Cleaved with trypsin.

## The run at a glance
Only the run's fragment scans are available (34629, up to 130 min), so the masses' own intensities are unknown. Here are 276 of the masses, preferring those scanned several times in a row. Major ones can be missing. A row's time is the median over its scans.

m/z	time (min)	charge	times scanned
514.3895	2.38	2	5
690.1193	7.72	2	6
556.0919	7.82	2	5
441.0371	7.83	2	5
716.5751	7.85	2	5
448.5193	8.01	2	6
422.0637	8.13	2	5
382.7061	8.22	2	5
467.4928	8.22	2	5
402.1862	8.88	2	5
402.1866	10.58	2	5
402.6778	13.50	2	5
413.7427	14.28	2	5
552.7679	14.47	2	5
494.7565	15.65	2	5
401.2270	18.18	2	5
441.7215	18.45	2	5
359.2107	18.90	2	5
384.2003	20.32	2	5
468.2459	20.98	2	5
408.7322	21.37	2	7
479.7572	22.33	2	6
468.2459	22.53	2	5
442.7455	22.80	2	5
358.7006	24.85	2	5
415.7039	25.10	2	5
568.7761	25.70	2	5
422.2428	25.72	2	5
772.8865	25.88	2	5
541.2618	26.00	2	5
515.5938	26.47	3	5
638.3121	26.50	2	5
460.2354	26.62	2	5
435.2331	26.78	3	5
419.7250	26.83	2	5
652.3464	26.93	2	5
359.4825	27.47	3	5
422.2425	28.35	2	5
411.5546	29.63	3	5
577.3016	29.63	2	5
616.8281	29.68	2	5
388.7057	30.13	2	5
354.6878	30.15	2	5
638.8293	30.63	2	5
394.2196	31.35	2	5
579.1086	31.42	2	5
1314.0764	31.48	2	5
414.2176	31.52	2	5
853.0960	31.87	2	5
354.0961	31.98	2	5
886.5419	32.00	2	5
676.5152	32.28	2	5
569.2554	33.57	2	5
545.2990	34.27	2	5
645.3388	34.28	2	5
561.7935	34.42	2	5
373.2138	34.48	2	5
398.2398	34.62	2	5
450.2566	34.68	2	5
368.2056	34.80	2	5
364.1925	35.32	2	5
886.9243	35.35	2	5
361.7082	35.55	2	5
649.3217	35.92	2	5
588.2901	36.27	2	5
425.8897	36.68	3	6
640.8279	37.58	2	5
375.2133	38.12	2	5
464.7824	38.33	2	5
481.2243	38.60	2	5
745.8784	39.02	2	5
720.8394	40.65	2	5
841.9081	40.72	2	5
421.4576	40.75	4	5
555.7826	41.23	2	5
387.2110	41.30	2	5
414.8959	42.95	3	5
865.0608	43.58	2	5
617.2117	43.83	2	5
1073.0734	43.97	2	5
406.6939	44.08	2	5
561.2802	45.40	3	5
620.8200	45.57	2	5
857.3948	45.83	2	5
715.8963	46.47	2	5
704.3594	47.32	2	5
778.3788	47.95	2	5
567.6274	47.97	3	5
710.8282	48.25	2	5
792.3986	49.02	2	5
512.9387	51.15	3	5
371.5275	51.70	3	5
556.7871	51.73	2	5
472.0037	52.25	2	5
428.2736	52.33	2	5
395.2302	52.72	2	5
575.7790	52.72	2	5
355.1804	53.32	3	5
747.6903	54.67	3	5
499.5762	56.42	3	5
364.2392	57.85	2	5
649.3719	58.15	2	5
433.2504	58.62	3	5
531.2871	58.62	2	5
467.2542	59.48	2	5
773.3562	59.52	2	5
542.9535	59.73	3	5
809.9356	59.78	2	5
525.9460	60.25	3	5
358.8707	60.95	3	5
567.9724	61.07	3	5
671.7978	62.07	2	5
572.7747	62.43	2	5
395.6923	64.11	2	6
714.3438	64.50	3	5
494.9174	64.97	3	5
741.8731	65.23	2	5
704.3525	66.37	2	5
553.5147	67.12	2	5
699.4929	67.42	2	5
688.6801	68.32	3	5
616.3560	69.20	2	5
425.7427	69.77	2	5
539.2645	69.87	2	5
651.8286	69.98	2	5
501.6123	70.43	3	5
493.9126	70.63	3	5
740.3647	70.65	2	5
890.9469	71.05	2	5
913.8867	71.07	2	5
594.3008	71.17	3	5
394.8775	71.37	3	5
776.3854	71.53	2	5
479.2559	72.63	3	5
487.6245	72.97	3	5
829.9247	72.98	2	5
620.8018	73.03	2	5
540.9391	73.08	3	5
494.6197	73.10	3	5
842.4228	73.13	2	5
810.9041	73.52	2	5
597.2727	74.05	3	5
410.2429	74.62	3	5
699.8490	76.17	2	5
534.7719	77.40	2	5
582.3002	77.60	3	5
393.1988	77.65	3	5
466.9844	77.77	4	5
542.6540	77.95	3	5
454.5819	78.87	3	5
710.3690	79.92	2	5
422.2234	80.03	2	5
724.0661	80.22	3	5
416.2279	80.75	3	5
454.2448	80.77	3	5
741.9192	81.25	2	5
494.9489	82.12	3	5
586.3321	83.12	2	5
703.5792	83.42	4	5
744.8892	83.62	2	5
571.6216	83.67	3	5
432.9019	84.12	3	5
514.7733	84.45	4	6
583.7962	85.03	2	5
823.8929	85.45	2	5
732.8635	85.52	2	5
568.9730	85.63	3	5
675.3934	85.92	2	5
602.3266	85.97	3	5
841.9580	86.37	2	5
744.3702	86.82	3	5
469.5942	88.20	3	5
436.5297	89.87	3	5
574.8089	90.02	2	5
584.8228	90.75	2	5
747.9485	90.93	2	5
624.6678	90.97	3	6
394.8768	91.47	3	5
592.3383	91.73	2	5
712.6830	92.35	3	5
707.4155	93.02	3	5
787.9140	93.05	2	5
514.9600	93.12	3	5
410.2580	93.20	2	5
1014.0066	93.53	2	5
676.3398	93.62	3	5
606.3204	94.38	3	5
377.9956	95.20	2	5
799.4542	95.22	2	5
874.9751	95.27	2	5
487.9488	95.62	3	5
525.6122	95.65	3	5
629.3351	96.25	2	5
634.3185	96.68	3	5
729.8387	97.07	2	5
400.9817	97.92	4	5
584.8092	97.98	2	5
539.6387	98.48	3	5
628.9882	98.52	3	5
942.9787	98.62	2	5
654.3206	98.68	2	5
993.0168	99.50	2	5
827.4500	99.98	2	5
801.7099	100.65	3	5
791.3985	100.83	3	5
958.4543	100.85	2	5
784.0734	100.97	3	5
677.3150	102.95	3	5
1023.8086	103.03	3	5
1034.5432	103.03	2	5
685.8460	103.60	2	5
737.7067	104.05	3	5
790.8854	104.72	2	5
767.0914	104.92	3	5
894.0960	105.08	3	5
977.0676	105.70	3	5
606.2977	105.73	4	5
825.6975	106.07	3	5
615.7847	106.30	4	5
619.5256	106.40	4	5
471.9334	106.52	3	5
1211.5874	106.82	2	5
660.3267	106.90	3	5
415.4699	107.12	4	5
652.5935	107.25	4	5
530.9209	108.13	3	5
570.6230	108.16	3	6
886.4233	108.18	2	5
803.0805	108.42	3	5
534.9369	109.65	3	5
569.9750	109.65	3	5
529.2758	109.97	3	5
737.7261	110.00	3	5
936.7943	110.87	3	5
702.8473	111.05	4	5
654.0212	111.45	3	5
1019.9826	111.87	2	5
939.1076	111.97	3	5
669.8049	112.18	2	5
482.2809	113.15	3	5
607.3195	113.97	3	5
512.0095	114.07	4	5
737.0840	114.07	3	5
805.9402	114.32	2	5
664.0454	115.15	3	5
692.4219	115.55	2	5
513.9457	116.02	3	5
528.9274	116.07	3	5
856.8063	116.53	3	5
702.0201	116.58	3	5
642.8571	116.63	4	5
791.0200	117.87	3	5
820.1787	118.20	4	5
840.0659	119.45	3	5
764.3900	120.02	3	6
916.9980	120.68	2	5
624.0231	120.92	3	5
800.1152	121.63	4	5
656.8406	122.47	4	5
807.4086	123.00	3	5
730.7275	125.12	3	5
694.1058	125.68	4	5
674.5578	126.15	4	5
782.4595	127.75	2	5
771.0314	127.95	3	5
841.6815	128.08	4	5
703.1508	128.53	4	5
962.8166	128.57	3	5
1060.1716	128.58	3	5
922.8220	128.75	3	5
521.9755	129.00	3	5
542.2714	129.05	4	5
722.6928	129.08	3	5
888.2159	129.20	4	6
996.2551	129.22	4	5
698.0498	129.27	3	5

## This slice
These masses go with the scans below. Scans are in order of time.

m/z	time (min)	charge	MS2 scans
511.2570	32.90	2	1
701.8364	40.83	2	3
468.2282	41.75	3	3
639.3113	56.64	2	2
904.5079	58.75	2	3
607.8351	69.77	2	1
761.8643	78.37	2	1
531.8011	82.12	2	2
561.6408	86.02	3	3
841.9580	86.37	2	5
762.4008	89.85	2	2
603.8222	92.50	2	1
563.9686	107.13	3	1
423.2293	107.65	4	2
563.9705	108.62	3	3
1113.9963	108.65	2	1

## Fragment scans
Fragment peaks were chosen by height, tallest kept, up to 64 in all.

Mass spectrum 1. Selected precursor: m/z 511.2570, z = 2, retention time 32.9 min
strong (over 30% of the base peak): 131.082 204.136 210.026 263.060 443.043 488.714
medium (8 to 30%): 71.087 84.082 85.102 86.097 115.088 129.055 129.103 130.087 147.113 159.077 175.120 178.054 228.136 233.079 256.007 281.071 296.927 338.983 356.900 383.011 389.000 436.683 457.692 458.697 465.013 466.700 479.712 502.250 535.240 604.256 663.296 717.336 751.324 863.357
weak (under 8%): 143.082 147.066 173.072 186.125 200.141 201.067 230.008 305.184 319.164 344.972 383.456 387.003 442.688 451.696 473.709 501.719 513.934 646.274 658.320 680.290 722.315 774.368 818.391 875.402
Best match: SRAC[Carbamidomethyl]ELTGK
Match confidence: 90%
Competing matches: n/a
Ions assigned:
m/z 147.113: y1
m/z 204.136: y2
m/z 305.184: y3
m/z 604.256: b5
m/z 717.336: b6
m/z 818.391: b7
m/z 875.402: b8
m/z 129.103: y1-H2O
m/z 130.087: y1-NH3
m/z 186.125: y2-H2O
m/z 502.250: precursor-H2O++
m/z 84.082: K-NH3 immonium
m/z 86.097: L/I immonium

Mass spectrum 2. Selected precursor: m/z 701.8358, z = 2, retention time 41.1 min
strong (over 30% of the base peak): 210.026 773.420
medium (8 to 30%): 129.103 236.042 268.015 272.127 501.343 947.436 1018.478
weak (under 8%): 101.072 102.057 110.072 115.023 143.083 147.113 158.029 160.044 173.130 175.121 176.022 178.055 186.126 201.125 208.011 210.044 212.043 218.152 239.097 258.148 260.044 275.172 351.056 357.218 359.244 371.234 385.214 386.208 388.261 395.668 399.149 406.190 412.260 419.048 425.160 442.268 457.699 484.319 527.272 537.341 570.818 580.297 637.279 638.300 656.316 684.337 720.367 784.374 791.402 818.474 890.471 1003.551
Best match: AAEIAYQESGHAR
Match confidence: 90%
Competing matches: n/a
Ions assigned:
m/z 175.121: y1
m/z 527.272: y5
m/z 656.316: y6
m/z 784.374: y7
m/z 947.436: y8
m/z 1018.478: y9
m/z 143.083: b2
m/z 272.127: b3
m/z 385.214: b4
m/z 638.300: y6-H2O
m/z 357.218: a4
m/z 101.072: Q immonium
m/z 102.057: E immonium
m/z 110.072: H immonium

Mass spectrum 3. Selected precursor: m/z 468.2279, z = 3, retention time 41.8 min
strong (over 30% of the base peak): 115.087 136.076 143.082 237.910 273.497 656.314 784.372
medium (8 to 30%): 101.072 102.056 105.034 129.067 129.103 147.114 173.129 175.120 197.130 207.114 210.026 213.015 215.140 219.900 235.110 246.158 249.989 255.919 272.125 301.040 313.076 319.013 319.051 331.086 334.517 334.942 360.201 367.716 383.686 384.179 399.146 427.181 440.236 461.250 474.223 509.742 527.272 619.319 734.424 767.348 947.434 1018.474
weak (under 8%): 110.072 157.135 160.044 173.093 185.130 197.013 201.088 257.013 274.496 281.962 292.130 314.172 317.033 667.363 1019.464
The same neutral mass as scan 2, in a different charge state. Shared peaks include scan 2's b2, b3, y1, y5, y6, y7, y8 and y9.
Best match: AAEIAYQESGHAR
Match confidence: 99%
Competing matches: n/a
Ions assigned:
m/z 175.120: y1
m/z 246.158: y2
m/z 440.236: y4
m/z 527.272: y5
m/z 656.314: y6
m/z 784.372: y7
m/z 947.434: y8
m/z 474.223: y8++
m/z 1018.474: y9
m/z 509.742: y9++
m/z 143.082: b2
m/z 272.125: b3
m/z 619.319: b6
m/z 767.348: y7-NH3
m/z 383.686: y7-H2O++
m/z 384.179: y7-NH3++
m/z 115.087: a2
m/z 314.172: internal AEI
m/z 101.072: Q immonium
m/z 102.056: E immonium
m/z 110.072: H immonium
m/z 136.076: Y immonium

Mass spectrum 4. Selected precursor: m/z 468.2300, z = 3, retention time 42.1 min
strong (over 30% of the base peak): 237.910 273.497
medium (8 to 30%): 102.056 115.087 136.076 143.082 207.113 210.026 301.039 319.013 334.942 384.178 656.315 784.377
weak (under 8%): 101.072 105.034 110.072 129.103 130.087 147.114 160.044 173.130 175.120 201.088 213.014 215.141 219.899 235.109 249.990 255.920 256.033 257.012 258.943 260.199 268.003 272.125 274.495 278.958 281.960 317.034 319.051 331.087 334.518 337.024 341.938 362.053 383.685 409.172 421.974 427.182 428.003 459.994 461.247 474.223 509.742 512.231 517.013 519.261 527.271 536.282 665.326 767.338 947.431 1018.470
The same precursor as scan 3 and at about the same time. Shared peaks include scan 3's y1, y5, y6, y7, y8, y8++, y9 and y9++.
Best match: AAEIAYQESGHAR
Match confidence: 99%
Competing matches: n/a
Ions assigned:
m/z 175.120: y1
m/z 527.271: y5
m/z 656.315: y6
m/z 784.377: y7
m/z 947.431: y8
m/z 474.223: y8++
m/z 1018.470: y9
m/z 509.742: y9++
m/z 143.082: b2
m/z 272.125: b3
m/z 383.685: y7-H2O++
m/z 384.178: y7-NH3++
m/z 115.087: a2
m/z 101.072: Q immonium
m/z 102.056: E immonium
m/z 110.072: H immonium
m/z 136.076: Y immonium

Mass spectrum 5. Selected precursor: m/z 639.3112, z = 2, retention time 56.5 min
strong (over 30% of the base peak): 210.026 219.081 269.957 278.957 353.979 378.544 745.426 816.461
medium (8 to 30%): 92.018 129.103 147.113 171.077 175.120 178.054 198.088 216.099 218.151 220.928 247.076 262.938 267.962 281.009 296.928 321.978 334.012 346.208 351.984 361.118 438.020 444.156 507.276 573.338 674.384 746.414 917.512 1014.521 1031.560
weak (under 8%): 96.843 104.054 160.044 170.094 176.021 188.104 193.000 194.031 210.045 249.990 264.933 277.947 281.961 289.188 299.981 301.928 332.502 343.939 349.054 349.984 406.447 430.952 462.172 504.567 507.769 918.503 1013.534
Best match: DMNTAATNLGAAK
Match confidence: 99%
Competing matches: n/a
Ions assigned:
m/z 147.113: y1
m/z 218.151: y2
m/z 289.188: y3
m/z 346.208: y4
m/z 573.338: y6
m/z 674.384: y7
m/z 745.426: y8
m/z 816.461: y9
m/z 917.512: y10
m/z 1031.560: y11
m/z 247.076: b2
m/z 361.118: b3
m/z 462.172: b4
m/z 129.103: y1-H2O
m/z 1013.534: y11-H2O
m/z 1014.521: y11-NH3
m/z 507.276: y11-H2O++
m/z 507.769: y11-NH3++
m/z 444.156: b4-H2O
m/z 219.081: a2
m/z 104.054: M immonium

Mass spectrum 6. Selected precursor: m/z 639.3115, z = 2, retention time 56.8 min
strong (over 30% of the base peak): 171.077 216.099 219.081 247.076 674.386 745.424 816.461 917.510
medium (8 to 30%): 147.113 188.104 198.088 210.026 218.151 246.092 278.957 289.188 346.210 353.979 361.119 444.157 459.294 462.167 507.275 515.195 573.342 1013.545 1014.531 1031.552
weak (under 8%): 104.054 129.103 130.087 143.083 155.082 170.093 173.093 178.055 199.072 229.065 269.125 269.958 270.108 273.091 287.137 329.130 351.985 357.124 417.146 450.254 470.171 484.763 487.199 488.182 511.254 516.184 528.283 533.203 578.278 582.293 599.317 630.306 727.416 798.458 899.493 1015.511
The same precursor as scan 5 and at about the same time. Recurring here: scan 5's y3, y4, y6, y7, y8, y9, y10 and y11.
Best match: DMNTAATNLGAAK
Match confidence: 99%
Competing matches: n/a
Ions assigned:
m/z 147.113: y1
m/z 218.151: y2
m/z 289.188: y3
m/z 346.210: y4
m/z 459.294: y5
m/z 573.342: y6
m/z 674.386: y7
m/z 745.424: y8
m/z 816.461: y9
m/z 917.510: y10
m/z 1031.552: y11
m/z 247.076: b2
m/z 361.119: b3
m/z 462.167: b4
m/z 533.203: b5
m/z 129.103: y1-H2O
m/z 130.087: y1-NH3
m/z 727.416: y8-H2O
m/z 798.458: y9-H2O
m/z 899.493: y10-H2O
m/z 450.254: y10-H2O++
m/z 1013.545: y11-H2O
m/z 1014.531: y11-NH3
m/z 507.275: y11-H2O++
m/z 229.065: b2-H2O
m/z 444.157: b4-H2O
m/z 515.195: b5-H2O
m/z 219.081: a2
m/z 630.306: precursor-H2O++
m/z 143.083: internal AA
m/z 155.082: internal TA-H2O
m/z 173.093: internal TA
m/z 188.104: internal NT-CO
m/z 198.088: internal NT-H2O
m/z 216.099: internal NT
m/z 246.092: internal MN
m/z 269.125: internal NTA-H2O
m/z 287.137: internal NTA
m/z 104.054: M immonium

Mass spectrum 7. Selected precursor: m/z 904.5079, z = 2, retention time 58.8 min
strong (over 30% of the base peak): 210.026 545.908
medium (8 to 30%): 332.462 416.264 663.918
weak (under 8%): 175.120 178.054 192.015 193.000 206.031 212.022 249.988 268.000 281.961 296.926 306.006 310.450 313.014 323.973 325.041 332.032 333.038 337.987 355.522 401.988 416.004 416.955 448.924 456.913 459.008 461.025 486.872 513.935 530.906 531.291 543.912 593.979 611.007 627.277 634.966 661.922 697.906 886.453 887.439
Best match: none found

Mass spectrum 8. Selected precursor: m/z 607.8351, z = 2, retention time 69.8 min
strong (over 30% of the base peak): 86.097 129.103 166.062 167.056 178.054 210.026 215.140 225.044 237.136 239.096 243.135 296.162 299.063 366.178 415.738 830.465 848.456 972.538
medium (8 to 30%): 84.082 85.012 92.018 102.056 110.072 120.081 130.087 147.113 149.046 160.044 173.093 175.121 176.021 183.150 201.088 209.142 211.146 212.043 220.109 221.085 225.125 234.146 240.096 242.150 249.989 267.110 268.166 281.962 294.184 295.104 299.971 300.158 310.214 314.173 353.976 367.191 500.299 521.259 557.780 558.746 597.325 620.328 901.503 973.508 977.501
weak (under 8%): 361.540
Best match: ELAAPLVTADSK
Match confidence: 99%
Competing matches: n/a
Ions assigned:
m/z 147.113: y1
m/z 234.146: y2
m/z 521.259: y5
m/z 620.328: y6
m/z 830.465: y8
m/z 415.738: y8++
m/z 901.503: y9
m/z 972.538: y10
m/z 243.135: b2
m/z 314.173: b3
m/z 129.103: y1-H2O
m/z 130.087: y1-NH3
m/z 225.125: b2-H2O
m/z 296.162: b3-H2O
m/z 102.056: a1
m/z 215.140: a2
m/z 310.214: internal PLV
m/z 597.325: internal PLVTAD
m/z 84.082: K-NH3 immonium
m/z 86.097: L/I immonium

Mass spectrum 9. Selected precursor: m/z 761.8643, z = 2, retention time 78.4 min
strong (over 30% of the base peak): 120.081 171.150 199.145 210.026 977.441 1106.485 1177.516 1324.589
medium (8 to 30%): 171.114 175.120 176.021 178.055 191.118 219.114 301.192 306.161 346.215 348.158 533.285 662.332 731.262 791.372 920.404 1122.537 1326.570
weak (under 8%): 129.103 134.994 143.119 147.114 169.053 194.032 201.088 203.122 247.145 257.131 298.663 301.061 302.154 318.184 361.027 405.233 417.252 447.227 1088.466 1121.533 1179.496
Best match: VVFAEGEEEQVMR
Match confidence: 99%
Competing matches: n/a
Ions assigned:
m/z 175.120: y1
m/z 306.161: y2
m/z 405.233: y3
m/z 533.285: y4
m/z 662.332: y5
m/z 791.372: y6
m/z 977.441: y8
m/z 1106.485: y9
m/z 1177.516: y10
m/z 1324.589: y11
m/z 199.145: b2
m/z 346.215: b3
m/z 417.252: b4
m/z 1088.466: y9-H2O
m/z 171.150: a2
m/z 191.118: internal FA-CO
m/z 201.088: internal AE
m/z 219.114: internal FA
m/z 247.145: internal VF
m/z 318.184: internal VFA
m/z 348.158: internal FAE
m/z 447.227: internal VFAE
m/z 120.081: F immonium

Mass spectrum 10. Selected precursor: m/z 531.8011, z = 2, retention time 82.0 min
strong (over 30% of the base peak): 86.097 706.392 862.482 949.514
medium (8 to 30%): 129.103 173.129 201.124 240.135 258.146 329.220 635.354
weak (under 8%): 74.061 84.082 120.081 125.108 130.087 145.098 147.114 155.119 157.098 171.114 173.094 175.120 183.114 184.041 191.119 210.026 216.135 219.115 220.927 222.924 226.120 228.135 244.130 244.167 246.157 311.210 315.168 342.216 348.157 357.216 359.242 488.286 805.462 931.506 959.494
Best match: ISGVAFELAR
Match confidence: 99%
Competing matches: n/a
Ions assigned:
m/z 175.120: y1
m/z 246.157: y2
m/z 359.242: y3
m/z 488.286: y4
m/z 635.354: y5
m/z 706.392: y6
m/z 805.462: y7
m/z 862.482: y8
m/z 949.514: y9
m/z 201.124: b2
m/z 258.146: b3
m/z 357.216: b4
m/z 342.216: y3-NH3
m/z 931.506: y9-H2O
m/z 183.114: b2-H2O
m/z 240.135: b3-H2O
m/z 173.129: a2
m/z 329.220: a4
m/z 129.103: internal GV-CO
m/z 157.098: internal GV
m/z 171.114: internal VA
m/z 191.119: internal AF-CO
m/z 219.115: internal AF
m/z 226.120: internal SGV-H2O
m/z 228.135: internal GVA
m/z 244.130: internal SGV
m/z 315.168: internal SGVA
m/z 348.157: internal AFE
m/z 86.097: L/I immonium
m/z 120.081: F immonium

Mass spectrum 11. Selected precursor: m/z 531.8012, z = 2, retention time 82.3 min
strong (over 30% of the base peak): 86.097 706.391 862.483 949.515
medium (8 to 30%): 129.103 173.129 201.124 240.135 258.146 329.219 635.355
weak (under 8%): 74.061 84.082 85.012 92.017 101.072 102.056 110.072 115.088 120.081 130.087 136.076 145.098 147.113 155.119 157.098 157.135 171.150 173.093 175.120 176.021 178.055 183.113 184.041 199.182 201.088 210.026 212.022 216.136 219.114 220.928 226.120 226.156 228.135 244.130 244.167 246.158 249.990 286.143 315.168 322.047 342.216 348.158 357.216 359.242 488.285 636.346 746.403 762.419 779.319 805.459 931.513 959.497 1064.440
The same precursor as scan 10 and at about the same time. Shared peaks include that scan's y2, y3, y4, y5, y6, y7, y8 and y9.
Best match: ISGVAFELAR
Match confidence: 99%
Competing matches: n/a
Ions assigned:
m/z 175.120: y1
m/z 246.158: y2
m/z 359.242: y3
m/z 488.285: y4
m/z 635.355: y5
m/z 706.391: y6
m/z 805.459: y7
m/z 862.483: y8
m/z 949.515: y9
m/z 201.124: b2
m/z 258.146: b3
m/z 357.216: b4
m/z 342.216: y3-NH3
m/z 931.513: y9-H2O
m/z 183.113: b2-H2O
m/z 240.135: b3-H2O
m/z 173.129: a2
m/z 329.219: a4
m/z 129.103: internal GV-CO
m/z 157.098: internal GV
m/z 219.114: internal AF
m/z 226.120: internal SGV-H2O
m/z 228.135: internal GVA
m/z 244.130: internal SGV
m/z 315.168: internal SGVA
m/z 348.158: internal AFE
m/z 86.097: L/I immonium
m/z 102.056: E immonium
m/z 120.081: F immonium

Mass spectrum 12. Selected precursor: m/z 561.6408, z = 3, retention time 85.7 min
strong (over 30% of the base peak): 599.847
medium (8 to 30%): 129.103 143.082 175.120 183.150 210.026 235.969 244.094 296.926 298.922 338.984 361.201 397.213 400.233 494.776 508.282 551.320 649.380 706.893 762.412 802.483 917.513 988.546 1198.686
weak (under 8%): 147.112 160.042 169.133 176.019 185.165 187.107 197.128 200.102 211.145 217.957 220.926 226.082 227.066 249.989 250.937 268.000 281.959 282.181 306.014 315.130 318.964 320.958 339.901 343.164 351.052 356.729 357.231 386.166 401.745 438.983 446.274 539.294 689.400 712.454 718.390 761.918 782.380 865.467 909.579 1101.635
Best match: AAQDVPLADLKDTVAR
Match confidence: 99%
Competing matches: n/a
Ions assigned:
m/z 175.120: y1
m/z 446.274: y4
m/z 689.400: y6
m/z 802.483: y7
m/z 401.745: y7++
m/z 917.513: y8
m/z 988.546: y9
m/z 494.776: y9++
m/z 1101.635: y10
m/z 551.320: y10++
m/z 1198.686: y11
m/z 599.847: y11++
m/z 649.380: y12++
m/z 706.893: y13++
m/z 143.082: b2
m/z 386.166: b4
m/z 761.918: y14-H2O++
m/z 762.412: y14-NH3++
m/z 169.133: internal VP-CO
m/z 183.150: internal PL-CO
m/z 197.128: internal VP
m/z 200.102: internal AQ
m/z 211.145: internal PL
m/z 244.094: internal QD
m/z 282.181: internal PLA
m/z 315.130: internal AQD
m/z 343.164: internal QDV
m/z 397.213: internal PLAD

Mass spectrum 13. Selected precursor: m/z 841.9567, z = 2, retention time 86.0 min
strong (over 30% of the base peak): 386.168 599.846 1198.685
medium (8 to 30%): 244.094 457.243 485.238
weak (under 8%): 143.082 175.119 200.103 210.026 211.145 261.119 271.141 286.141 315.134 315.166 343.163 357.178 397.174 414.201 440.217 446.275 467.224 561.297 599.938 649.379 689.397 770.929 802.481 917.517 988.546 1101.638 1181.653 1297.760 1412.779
The same neutral mass as scan 12, at another charge and at about the same time. Shared peaks include that scan's y6, y7, y8, y9, y10, y11, y11++ and y12++.
Best match: AAQDVPLADLKDTVAR
Match confidence: 99%
Competing matches: n/a
Ions assigned:
m/z 175.119: y1
m/z 446.275: y4
m/z 561.297: y5
m/z 689.397: y6
m/z 802.481: y7
m/z 917.517: y8
m/z 988.546: y9
m/z 1101.638: y10
m/z 1198.685: y11
m/z 599.846: y11++
m/z 1297.760: y12
m/z 649.379: y12++
m/z 1412.779: y13
m/z 770.929: y14++
m/z 143.082: b2
m/z 271.141: b3
m/z 386.168: b4
m/z 485.238: b5
m/z 1181.653: y11-NH3
m/z 467.224: b5-H2O
m/z 457.243: a5
m/z 200.103: internal AQ
m/z 211.145: internal PL
m/z 244.094: internal QD
m/z 315.134: internal AQD
m/z 343.163: internal QDV
m/z 414.201: internal AQDV
m/z 440.217: internal QDVP

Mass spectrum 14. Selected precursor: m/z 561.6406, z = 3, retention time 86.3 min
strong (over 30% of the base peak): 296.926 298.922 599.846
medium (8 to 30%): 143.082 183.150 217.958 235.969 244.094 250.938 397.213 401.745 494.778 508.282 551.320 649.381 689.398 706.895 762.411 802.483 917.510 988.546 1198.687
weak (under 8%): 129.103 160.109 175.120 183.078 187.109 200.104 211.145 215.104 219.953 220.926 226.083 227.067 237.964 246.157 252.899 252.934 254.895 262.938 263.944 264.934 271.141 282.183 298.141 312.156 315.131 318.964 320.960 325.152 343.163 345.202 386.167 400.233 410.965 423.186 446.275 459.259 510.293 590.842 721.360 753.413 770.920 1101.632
Same precursor as scan 12. Shared peaks include that scan's y9, y9++, y10, y10++, y11, y11++, y12++ and y13++.
Best match: AAQDVPLADLKDTVAR
Match confidence: 99%
Competing matches: n/a
Ions assigned:
m/z 175.120: y1
m/z 246.157: y2
m/z 446.275: y4
m/z 689.398: y6
m/z 345.202: y6++
m/z 802.483: y7
m/z 401.745: y7++
m/z 917.510: y8
m/z 459.259: y8++
m/z 988.546: y9
m/z 494.778: y9++
m/z 1101.632: y10
m/z 551.320: y10++
m/z 1198.687: y11
m/z 599.846: y11++
m/z 649.381: y12++
m/z 706.895: y13++
m/z 770.920: y14++
m/z 143.082: b2
m/z 271.141: b3
m/z 386.167: b4
m/z 590.842: y11-H2O++
m/z 762.411: y14-NH3++
m/z 183.150: internal PL-CO
m/z 187.109: internal DV-CO
m/z 200.104: internal AQ
m/z 211.145: internal PL
m/z 215.104: internal DV
m/z 244.094: internal QD
m/z 282.183: internal PLA
m/z 312.156: internal DVP
m/z 315.131: internal AQD
m/z 343.163: internal QDV
m/z 397.213: internal PLAD
m/z 510.293: internal PLADL

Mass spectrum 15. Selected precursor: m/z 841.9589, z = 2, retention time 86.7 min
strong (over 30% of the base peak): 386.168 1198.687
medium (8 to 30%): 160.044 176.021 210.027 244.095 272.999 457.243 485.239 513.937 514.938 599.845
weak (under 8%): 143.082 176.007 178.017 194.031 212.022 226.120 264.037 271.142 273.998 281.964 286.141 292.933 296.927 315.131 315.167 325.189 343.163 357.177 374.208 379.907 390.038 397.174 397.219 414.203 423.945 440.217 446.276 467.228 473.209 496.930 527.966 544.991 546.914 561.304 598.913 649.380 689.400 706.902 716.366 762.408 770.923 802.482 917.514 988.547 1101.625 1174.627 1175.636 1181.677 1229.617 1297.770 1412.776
The same neutral mass as scan 12, in a different charge state. The peaks in common include that scan's y7, y8, y9, y10, y11, y11++, y12++ and y13++.
Best match: AAQDVPLADLKDTVAR
Match confidence: 99%
Competing matches: n/a
Ions assigned:
m/z 446.276: y4
m/z 561.304: y5
m/z 689.400: y6
m/z 802.482: y7
m/z 917.514: y8
m/z 988.547: y9
m/z 1101.625: y10
m/z 1198.687: y11
m/z 599.845: y11++
m/z 1297.770: y12
m/z 649.380: y12++
m/z 1412.776: y13
m/z 706.902: y13++
m/z 770.923: y14++
m/z 143.082: b2
m/z 271.142: b3
m/z 386.168: b4
m/z 485.239: b5
m/z 762.408: y14-NH3++
m/z 467.228: b5-H2O
m/z 457.243: a5
m/z 244.095: internal QD
m/z 315.131: internal AQD
m/z 343.163: internal QDV
m/z 414.203: internal AQDV
m/z 440.217: internal QDVP

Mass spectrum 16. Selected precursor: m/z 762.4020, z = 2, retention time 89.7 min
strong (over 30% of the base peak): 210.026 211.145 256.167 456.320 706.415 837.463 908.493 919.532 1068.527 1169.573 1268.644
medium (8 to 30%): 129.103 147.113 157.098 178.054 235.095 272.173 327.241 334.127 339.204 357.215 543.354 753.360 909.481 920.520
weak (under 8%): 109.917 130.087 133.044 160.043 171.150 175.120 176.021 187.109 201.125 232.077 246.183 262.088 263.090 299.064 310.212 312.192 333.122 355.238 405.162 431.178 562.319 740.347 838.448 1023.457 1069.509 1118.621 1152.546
Best match: VGVVTC[Carbamidomethyl]AMYSPLVK
Match confidence: 99%
Competing matches: n/a
Ions assigned:
m/z 147.113: y1
m/z 246.183: y2
m/z 456.320: y4
m/z 543.354: y5
m/z 706.415: y6
m/z 837.463: y7
m/z 908.493: y8
m/z 1068.527: y9
m/z 1169.573: y10
m/z 1268.644: y11
m/z 157.098: b2
m/z 256.167: b3
m/z 355.238: b4
m/z 130.087: y1-NH3
m/z 1152.546: y10-NH3
m/z 129.103: a2
m/z 327.241: a4
m/z 201.125: internal VT
m/z 211.145: internal PL
m/z 232.077: internal C[Carbamidomethyl]A
m/z 262.088: internal TC[Carbamidomethyl]
m/z 310.212: internal PLV
m/z 333.122: internal TC[Carbamidomethyl]A
m/z 357.215: internal GVVT
m/z 133.044: C(cam) immonium

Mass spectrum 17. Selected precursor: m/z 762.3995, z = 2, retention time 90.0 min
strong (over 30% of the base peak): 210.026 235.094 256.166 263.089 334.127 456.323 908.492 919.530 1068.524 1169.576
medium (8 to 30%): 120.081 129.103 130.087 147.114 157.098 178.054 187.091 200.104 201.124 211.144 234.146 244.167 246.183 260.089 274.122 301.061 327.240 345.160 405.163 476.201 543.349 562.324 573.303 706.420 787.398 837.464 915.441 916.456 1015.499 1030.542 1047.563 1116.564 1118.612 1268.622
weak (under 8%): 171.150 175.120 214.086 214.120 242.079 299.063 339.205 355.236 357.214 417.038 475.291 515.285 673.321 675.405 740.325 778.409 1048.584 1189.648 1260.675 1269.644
Same precursor as scan 16 and at about the same time. The peaks in common include that scan's y4, y5, y6, y7, y8, y9, y10 and y11.
Best match: VGVVTC[Carbamidomethyl]AMYSPLVK
Match confidence: 99%
Competing matches: n/a
Ions assigned:
m/z 147.114: y1
m/z 246.183: y2
m/z 456.323: y4
m/z 543.349: y5
m/z 706.420: y6
m/z 837.464: y7
m/z 908.492: y8
m/z 1068.524: y9
m/z 1169.576: y10
m/z 1268.622: y11
m/z 157.098: b2
m/z 256.166: b3
m/z 355.236: b4
m/z 130.087: y1-NH3
m/z 129.103: a2
m/z 327.240: a4
m/z 357.214: internal GVVT

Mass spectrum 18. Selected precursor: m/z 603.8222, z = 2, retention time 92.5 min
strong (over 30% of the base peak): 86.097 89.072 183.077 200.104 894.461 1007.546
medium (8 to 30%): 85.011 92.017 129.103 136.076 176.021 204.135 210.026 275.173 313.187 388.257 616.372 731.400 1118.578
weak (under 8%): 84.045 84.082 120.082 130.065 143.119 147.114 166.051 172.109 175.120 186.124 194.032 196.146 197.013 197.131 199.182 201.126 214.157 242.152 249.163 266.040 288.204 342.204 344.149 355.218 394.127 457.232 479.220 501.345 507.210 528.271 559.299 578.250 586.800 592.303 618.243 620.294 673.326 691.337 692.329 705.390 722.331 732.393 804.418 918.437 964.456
Best match: AQLYDDILAGK
Match confidence: 99%
Competing matches: n/a
Ions assigned:
m/z 147.114: y1
m/z 204.135: y2
m/z 275.173: y3
m/z 388.257: y4
m/z 501.345: y5
m/z 616.372: y6
m/z 731.400: y7
m/z 894.461: y8
m/z 1007.546: y9
m/z 200.104: b2
m/z 313.187: b3
m/z 129.103: y1-H2O
m/z 186.124: y2-H2O
m/z 1118.578: y10-NH3
m/z 559.299: y10-H2O++
m/z 183.077: b2-NH3
m/z 172.109: a2
m/z 214.157: internal QL-CO
m/z 242.152: internal QL
m/z 342.204: internal DIL
m/z 344.149: internal DDI
m/z 394.127: internal YDD
m/z 457.232: internal DDIL
m/z 507.210: internal LYDD
m/z 84.045: Q-NH3 immonium
m/z 84.082: K-NH3 immonium
m/z 86.097: L/I immonium
m/z 136.076: Y immonium

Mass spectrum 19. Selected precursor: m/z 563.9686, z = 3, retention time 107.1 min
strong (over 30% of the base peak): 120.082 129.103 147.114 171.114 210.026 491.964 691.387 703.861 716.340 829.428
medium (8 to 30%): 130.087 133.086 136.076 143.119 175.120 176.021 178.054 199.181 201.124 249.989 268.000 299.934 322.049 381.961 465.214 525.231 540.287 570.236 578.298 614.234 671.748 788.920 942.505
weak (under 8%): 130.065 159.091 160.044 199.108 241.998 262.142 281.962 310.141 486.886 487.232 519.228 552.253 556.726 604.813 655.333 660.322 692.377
Best match: IGIPTEHLLPYGHDK
Match confidence: 99%
Competing matches: n/a
Ions assigned:
m/z 147.114: y1
m/z 262.142: y2
m/z 310.141: y5++
m/z 716.340: y6
m/z 829.428: y7
m/z 942.505: y8
m/z 540.287: y9++
m/z 604.813: y10++
m/z 655.333: y11++
m/z 703.861: y12++
m/z 788.920: y14++
m/z 171.114: b2
m/z 129.103: y1-H2O
m/z 130.087: y1-NH3
m/z 143.119: a2
m/z 199.108: internal PT
m/z 465.214: internal PTEH
m/z 570.236: internal PYGHD
m/z 578.298: internal PTEHL
m/z 136.076: Y immonium

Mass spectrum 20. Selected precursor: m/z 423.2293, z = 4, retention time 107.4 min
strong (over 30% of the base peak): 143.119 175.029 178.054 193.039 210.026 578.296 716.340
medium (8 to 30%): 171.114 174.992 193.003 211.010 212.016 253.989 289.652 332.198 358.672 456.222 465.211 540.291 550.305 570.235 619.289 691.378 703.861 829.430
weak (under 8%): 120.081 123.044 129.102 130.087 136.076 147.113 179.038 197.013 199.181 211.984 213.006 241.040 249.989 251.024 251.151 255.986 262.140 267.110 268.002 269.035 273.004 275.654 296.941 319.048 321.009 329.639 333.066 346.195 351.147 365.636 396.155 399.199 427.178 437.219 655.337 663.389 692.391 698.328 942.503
The same neutral mass as scan 19, in a different charge state and at about the same time. Shared peaks include scan 19's y1, y2, y6, y7, y8, y9++, y11++ and y12++.
Best match: IGIPTEHLLPYGHDK
Match confidence: 99%
Competing matches: n/a
Ions assigned:
m/z 147.113: y1
m/z 262.140: y2
m/z 399.199: y3
m/z 456.222: y4
m/z 619.289: y5
m/z 716.340: y6
m/z 358.672: y6++
m/z 829.430: y7
m/z 942.503: y8
m/z 540.291: y9++
m/z 655.337: y11++
m/z 437.219: y11+++
m/z 703.861: y12++
m/z 171.114: b2
m/z 129.102: y1-H2O
m/z 130.087: y1-NH3
m/z 698.328: y6-H2O
m/z 143.119: a2
m/z 465.211: internal PTEH
m/z 570.235: internal PYGHD
m/z 578.296: internal PTEHL
m/z 691.378: internal PTEHLL
m/z 136.076: Y immonium

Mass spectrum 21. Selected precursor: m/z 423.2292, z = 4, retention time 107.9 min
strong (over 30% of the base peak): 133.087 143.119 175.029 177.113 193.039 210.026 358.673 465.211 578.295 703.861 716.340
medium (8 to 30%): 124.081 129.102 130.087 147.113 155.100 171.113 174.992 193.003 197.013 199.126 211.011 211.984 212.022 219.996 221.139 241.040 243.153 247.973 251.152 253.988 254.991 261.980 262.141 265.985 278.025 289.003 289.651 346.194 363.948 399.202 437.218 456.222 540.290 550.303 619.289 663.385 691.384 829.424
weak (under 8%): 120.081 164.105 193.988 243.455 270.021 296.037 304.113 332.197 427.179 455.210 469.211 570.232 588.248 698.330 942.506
The same precursor as scan 20. The peaks in common include that scan's y4, y5, y6, y6++, y7, y8, y9++ and y12++.
Best match: IGIPTEHLLPYGHDK
Match confidence: 99%
Competing matches: n/a
Ions assigned:
m/z 147.113: y1
m/z 262.141: y2
m/z 399.202: y3
m/z 456.222: y4
m/z 619.289: y5
m/z 716.340: y6
m/z 358.673: y6++
m/z 829.424: y7
m/z 942.506: y8
m/z 540.290: y9++
m/z 703.861: y12++
m/z 171.113: b2
m/z 129.102: y1-H2O
m/z 130.087: y1-NH3
m/z 698.330: y6-H2O
m/z 143.119: a2
m/z 455.210: internal PYGH
m/z 465.211: internal PTEH
m/z 570.232: internal PYGHD
m/z 578.295: internal PTEHL
m/z 691.384: internal PTEHLL

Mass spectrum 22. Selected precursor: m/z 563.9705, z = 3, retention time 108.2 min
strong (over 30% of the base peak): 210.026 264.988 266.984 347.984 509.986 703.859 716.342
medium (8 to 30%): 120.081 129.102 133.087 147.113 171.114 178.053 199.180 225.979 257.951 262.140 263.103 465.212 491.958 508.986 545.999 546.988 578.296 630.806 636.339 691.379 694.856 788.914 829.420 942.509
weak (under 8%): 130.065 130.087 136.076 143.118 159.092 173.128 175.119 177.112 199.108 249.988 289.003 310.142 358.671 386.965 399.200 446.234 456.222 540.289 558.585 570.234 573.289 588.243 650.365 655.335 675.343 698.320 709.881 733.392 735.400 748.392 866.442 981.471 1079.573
Same neutral mass as scan 20, in a different charge state. The peaks in common include that scan's y4, y6, y6++, y7, y8, y9++, y11++ and y12++.
Best match: IGIPTEHLLPYGHDK
Match confidence: 99%
Competing matches: n/a
Ions assigned:
m/z 147.113: y1
m/z 262.140: y2
m/z 399.200: y3
m/z 456.222: y4
m/z 310.142: y5++
m/z 716.342: y6
m/z 358.671: y6++
m/z 829.420: y7
m/z 942.509: y8
m/z 1079.573: y9
m/z 540.289: y9++
m/z 655.335: y11++
m/z 703.859: y12++
m/z 788.914: y14++
m/z 171.114: b2
m/z 748.392: b7
m/z 129.102: y1-H2O
m/z 130.087: y1-NH3
m/z 698.320: y6-H2O
m/z 694.856: y12-H2O++
m/z 143.118: a2
m/z 465.212: internal PTEH
m/z 570.234: internal PYGHD
m/z 578.296: internal PTEHL
m/z 691.379: internal PTEHLL
m/z 136.076: Y immonium

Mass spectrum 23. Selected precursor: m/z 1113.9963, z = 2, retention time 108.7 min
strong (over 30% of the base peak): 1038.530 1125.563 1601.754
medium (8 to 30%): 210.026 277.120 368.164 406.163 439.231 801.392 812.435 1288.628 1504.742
Best match: GYFEEPSEYSPEPYIYTR
Match confidence: 90%
Competing matches: n/a
Ions assigned:
m/z 439.231: y3
m/z 812.435: y6
m/z 1038.530: y8
m/z 1125.563: y9
m/z 1288.628: y10
m/z 1601.754: y13
m/z 368.164: b3
m/z 277.120: internal FE
m/z 406.163: internal FEE

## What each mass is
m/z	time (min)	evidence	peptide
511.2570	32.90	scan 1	SRAC[Carbamidomethyl]ELTGK
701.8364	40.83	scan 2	AAEIAYQESGHAR
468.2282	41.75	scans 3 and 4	AAEIAYQESGHAR
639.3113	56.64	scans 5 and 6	DMNTAATNLGAAK
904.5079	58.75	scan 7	no label
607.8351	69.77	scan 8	ELAAPLVTADSK
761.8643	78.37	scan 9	VVFAEGEEEQVMR
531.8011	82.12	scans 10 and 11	ISGVAFELAR
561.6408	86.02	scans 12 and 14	AAQDVPLADLKDTVAR
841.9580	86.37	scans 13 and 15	AAQDVPLADLKDTVAR
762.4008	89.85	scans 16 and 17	VGVVTC[Carbamidomethyl]AMYSPLVK
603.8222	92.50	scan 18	AQLYDDILAGK
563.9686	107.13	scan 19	IGIPTEHLLPYGHDK
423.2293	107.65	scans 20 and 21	IGIPTEHLLPYGHDK
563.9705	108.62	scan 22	IGIPTEHLLPYGHDK
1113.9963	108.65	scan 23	GYFEEPSEYSPEPYIYTR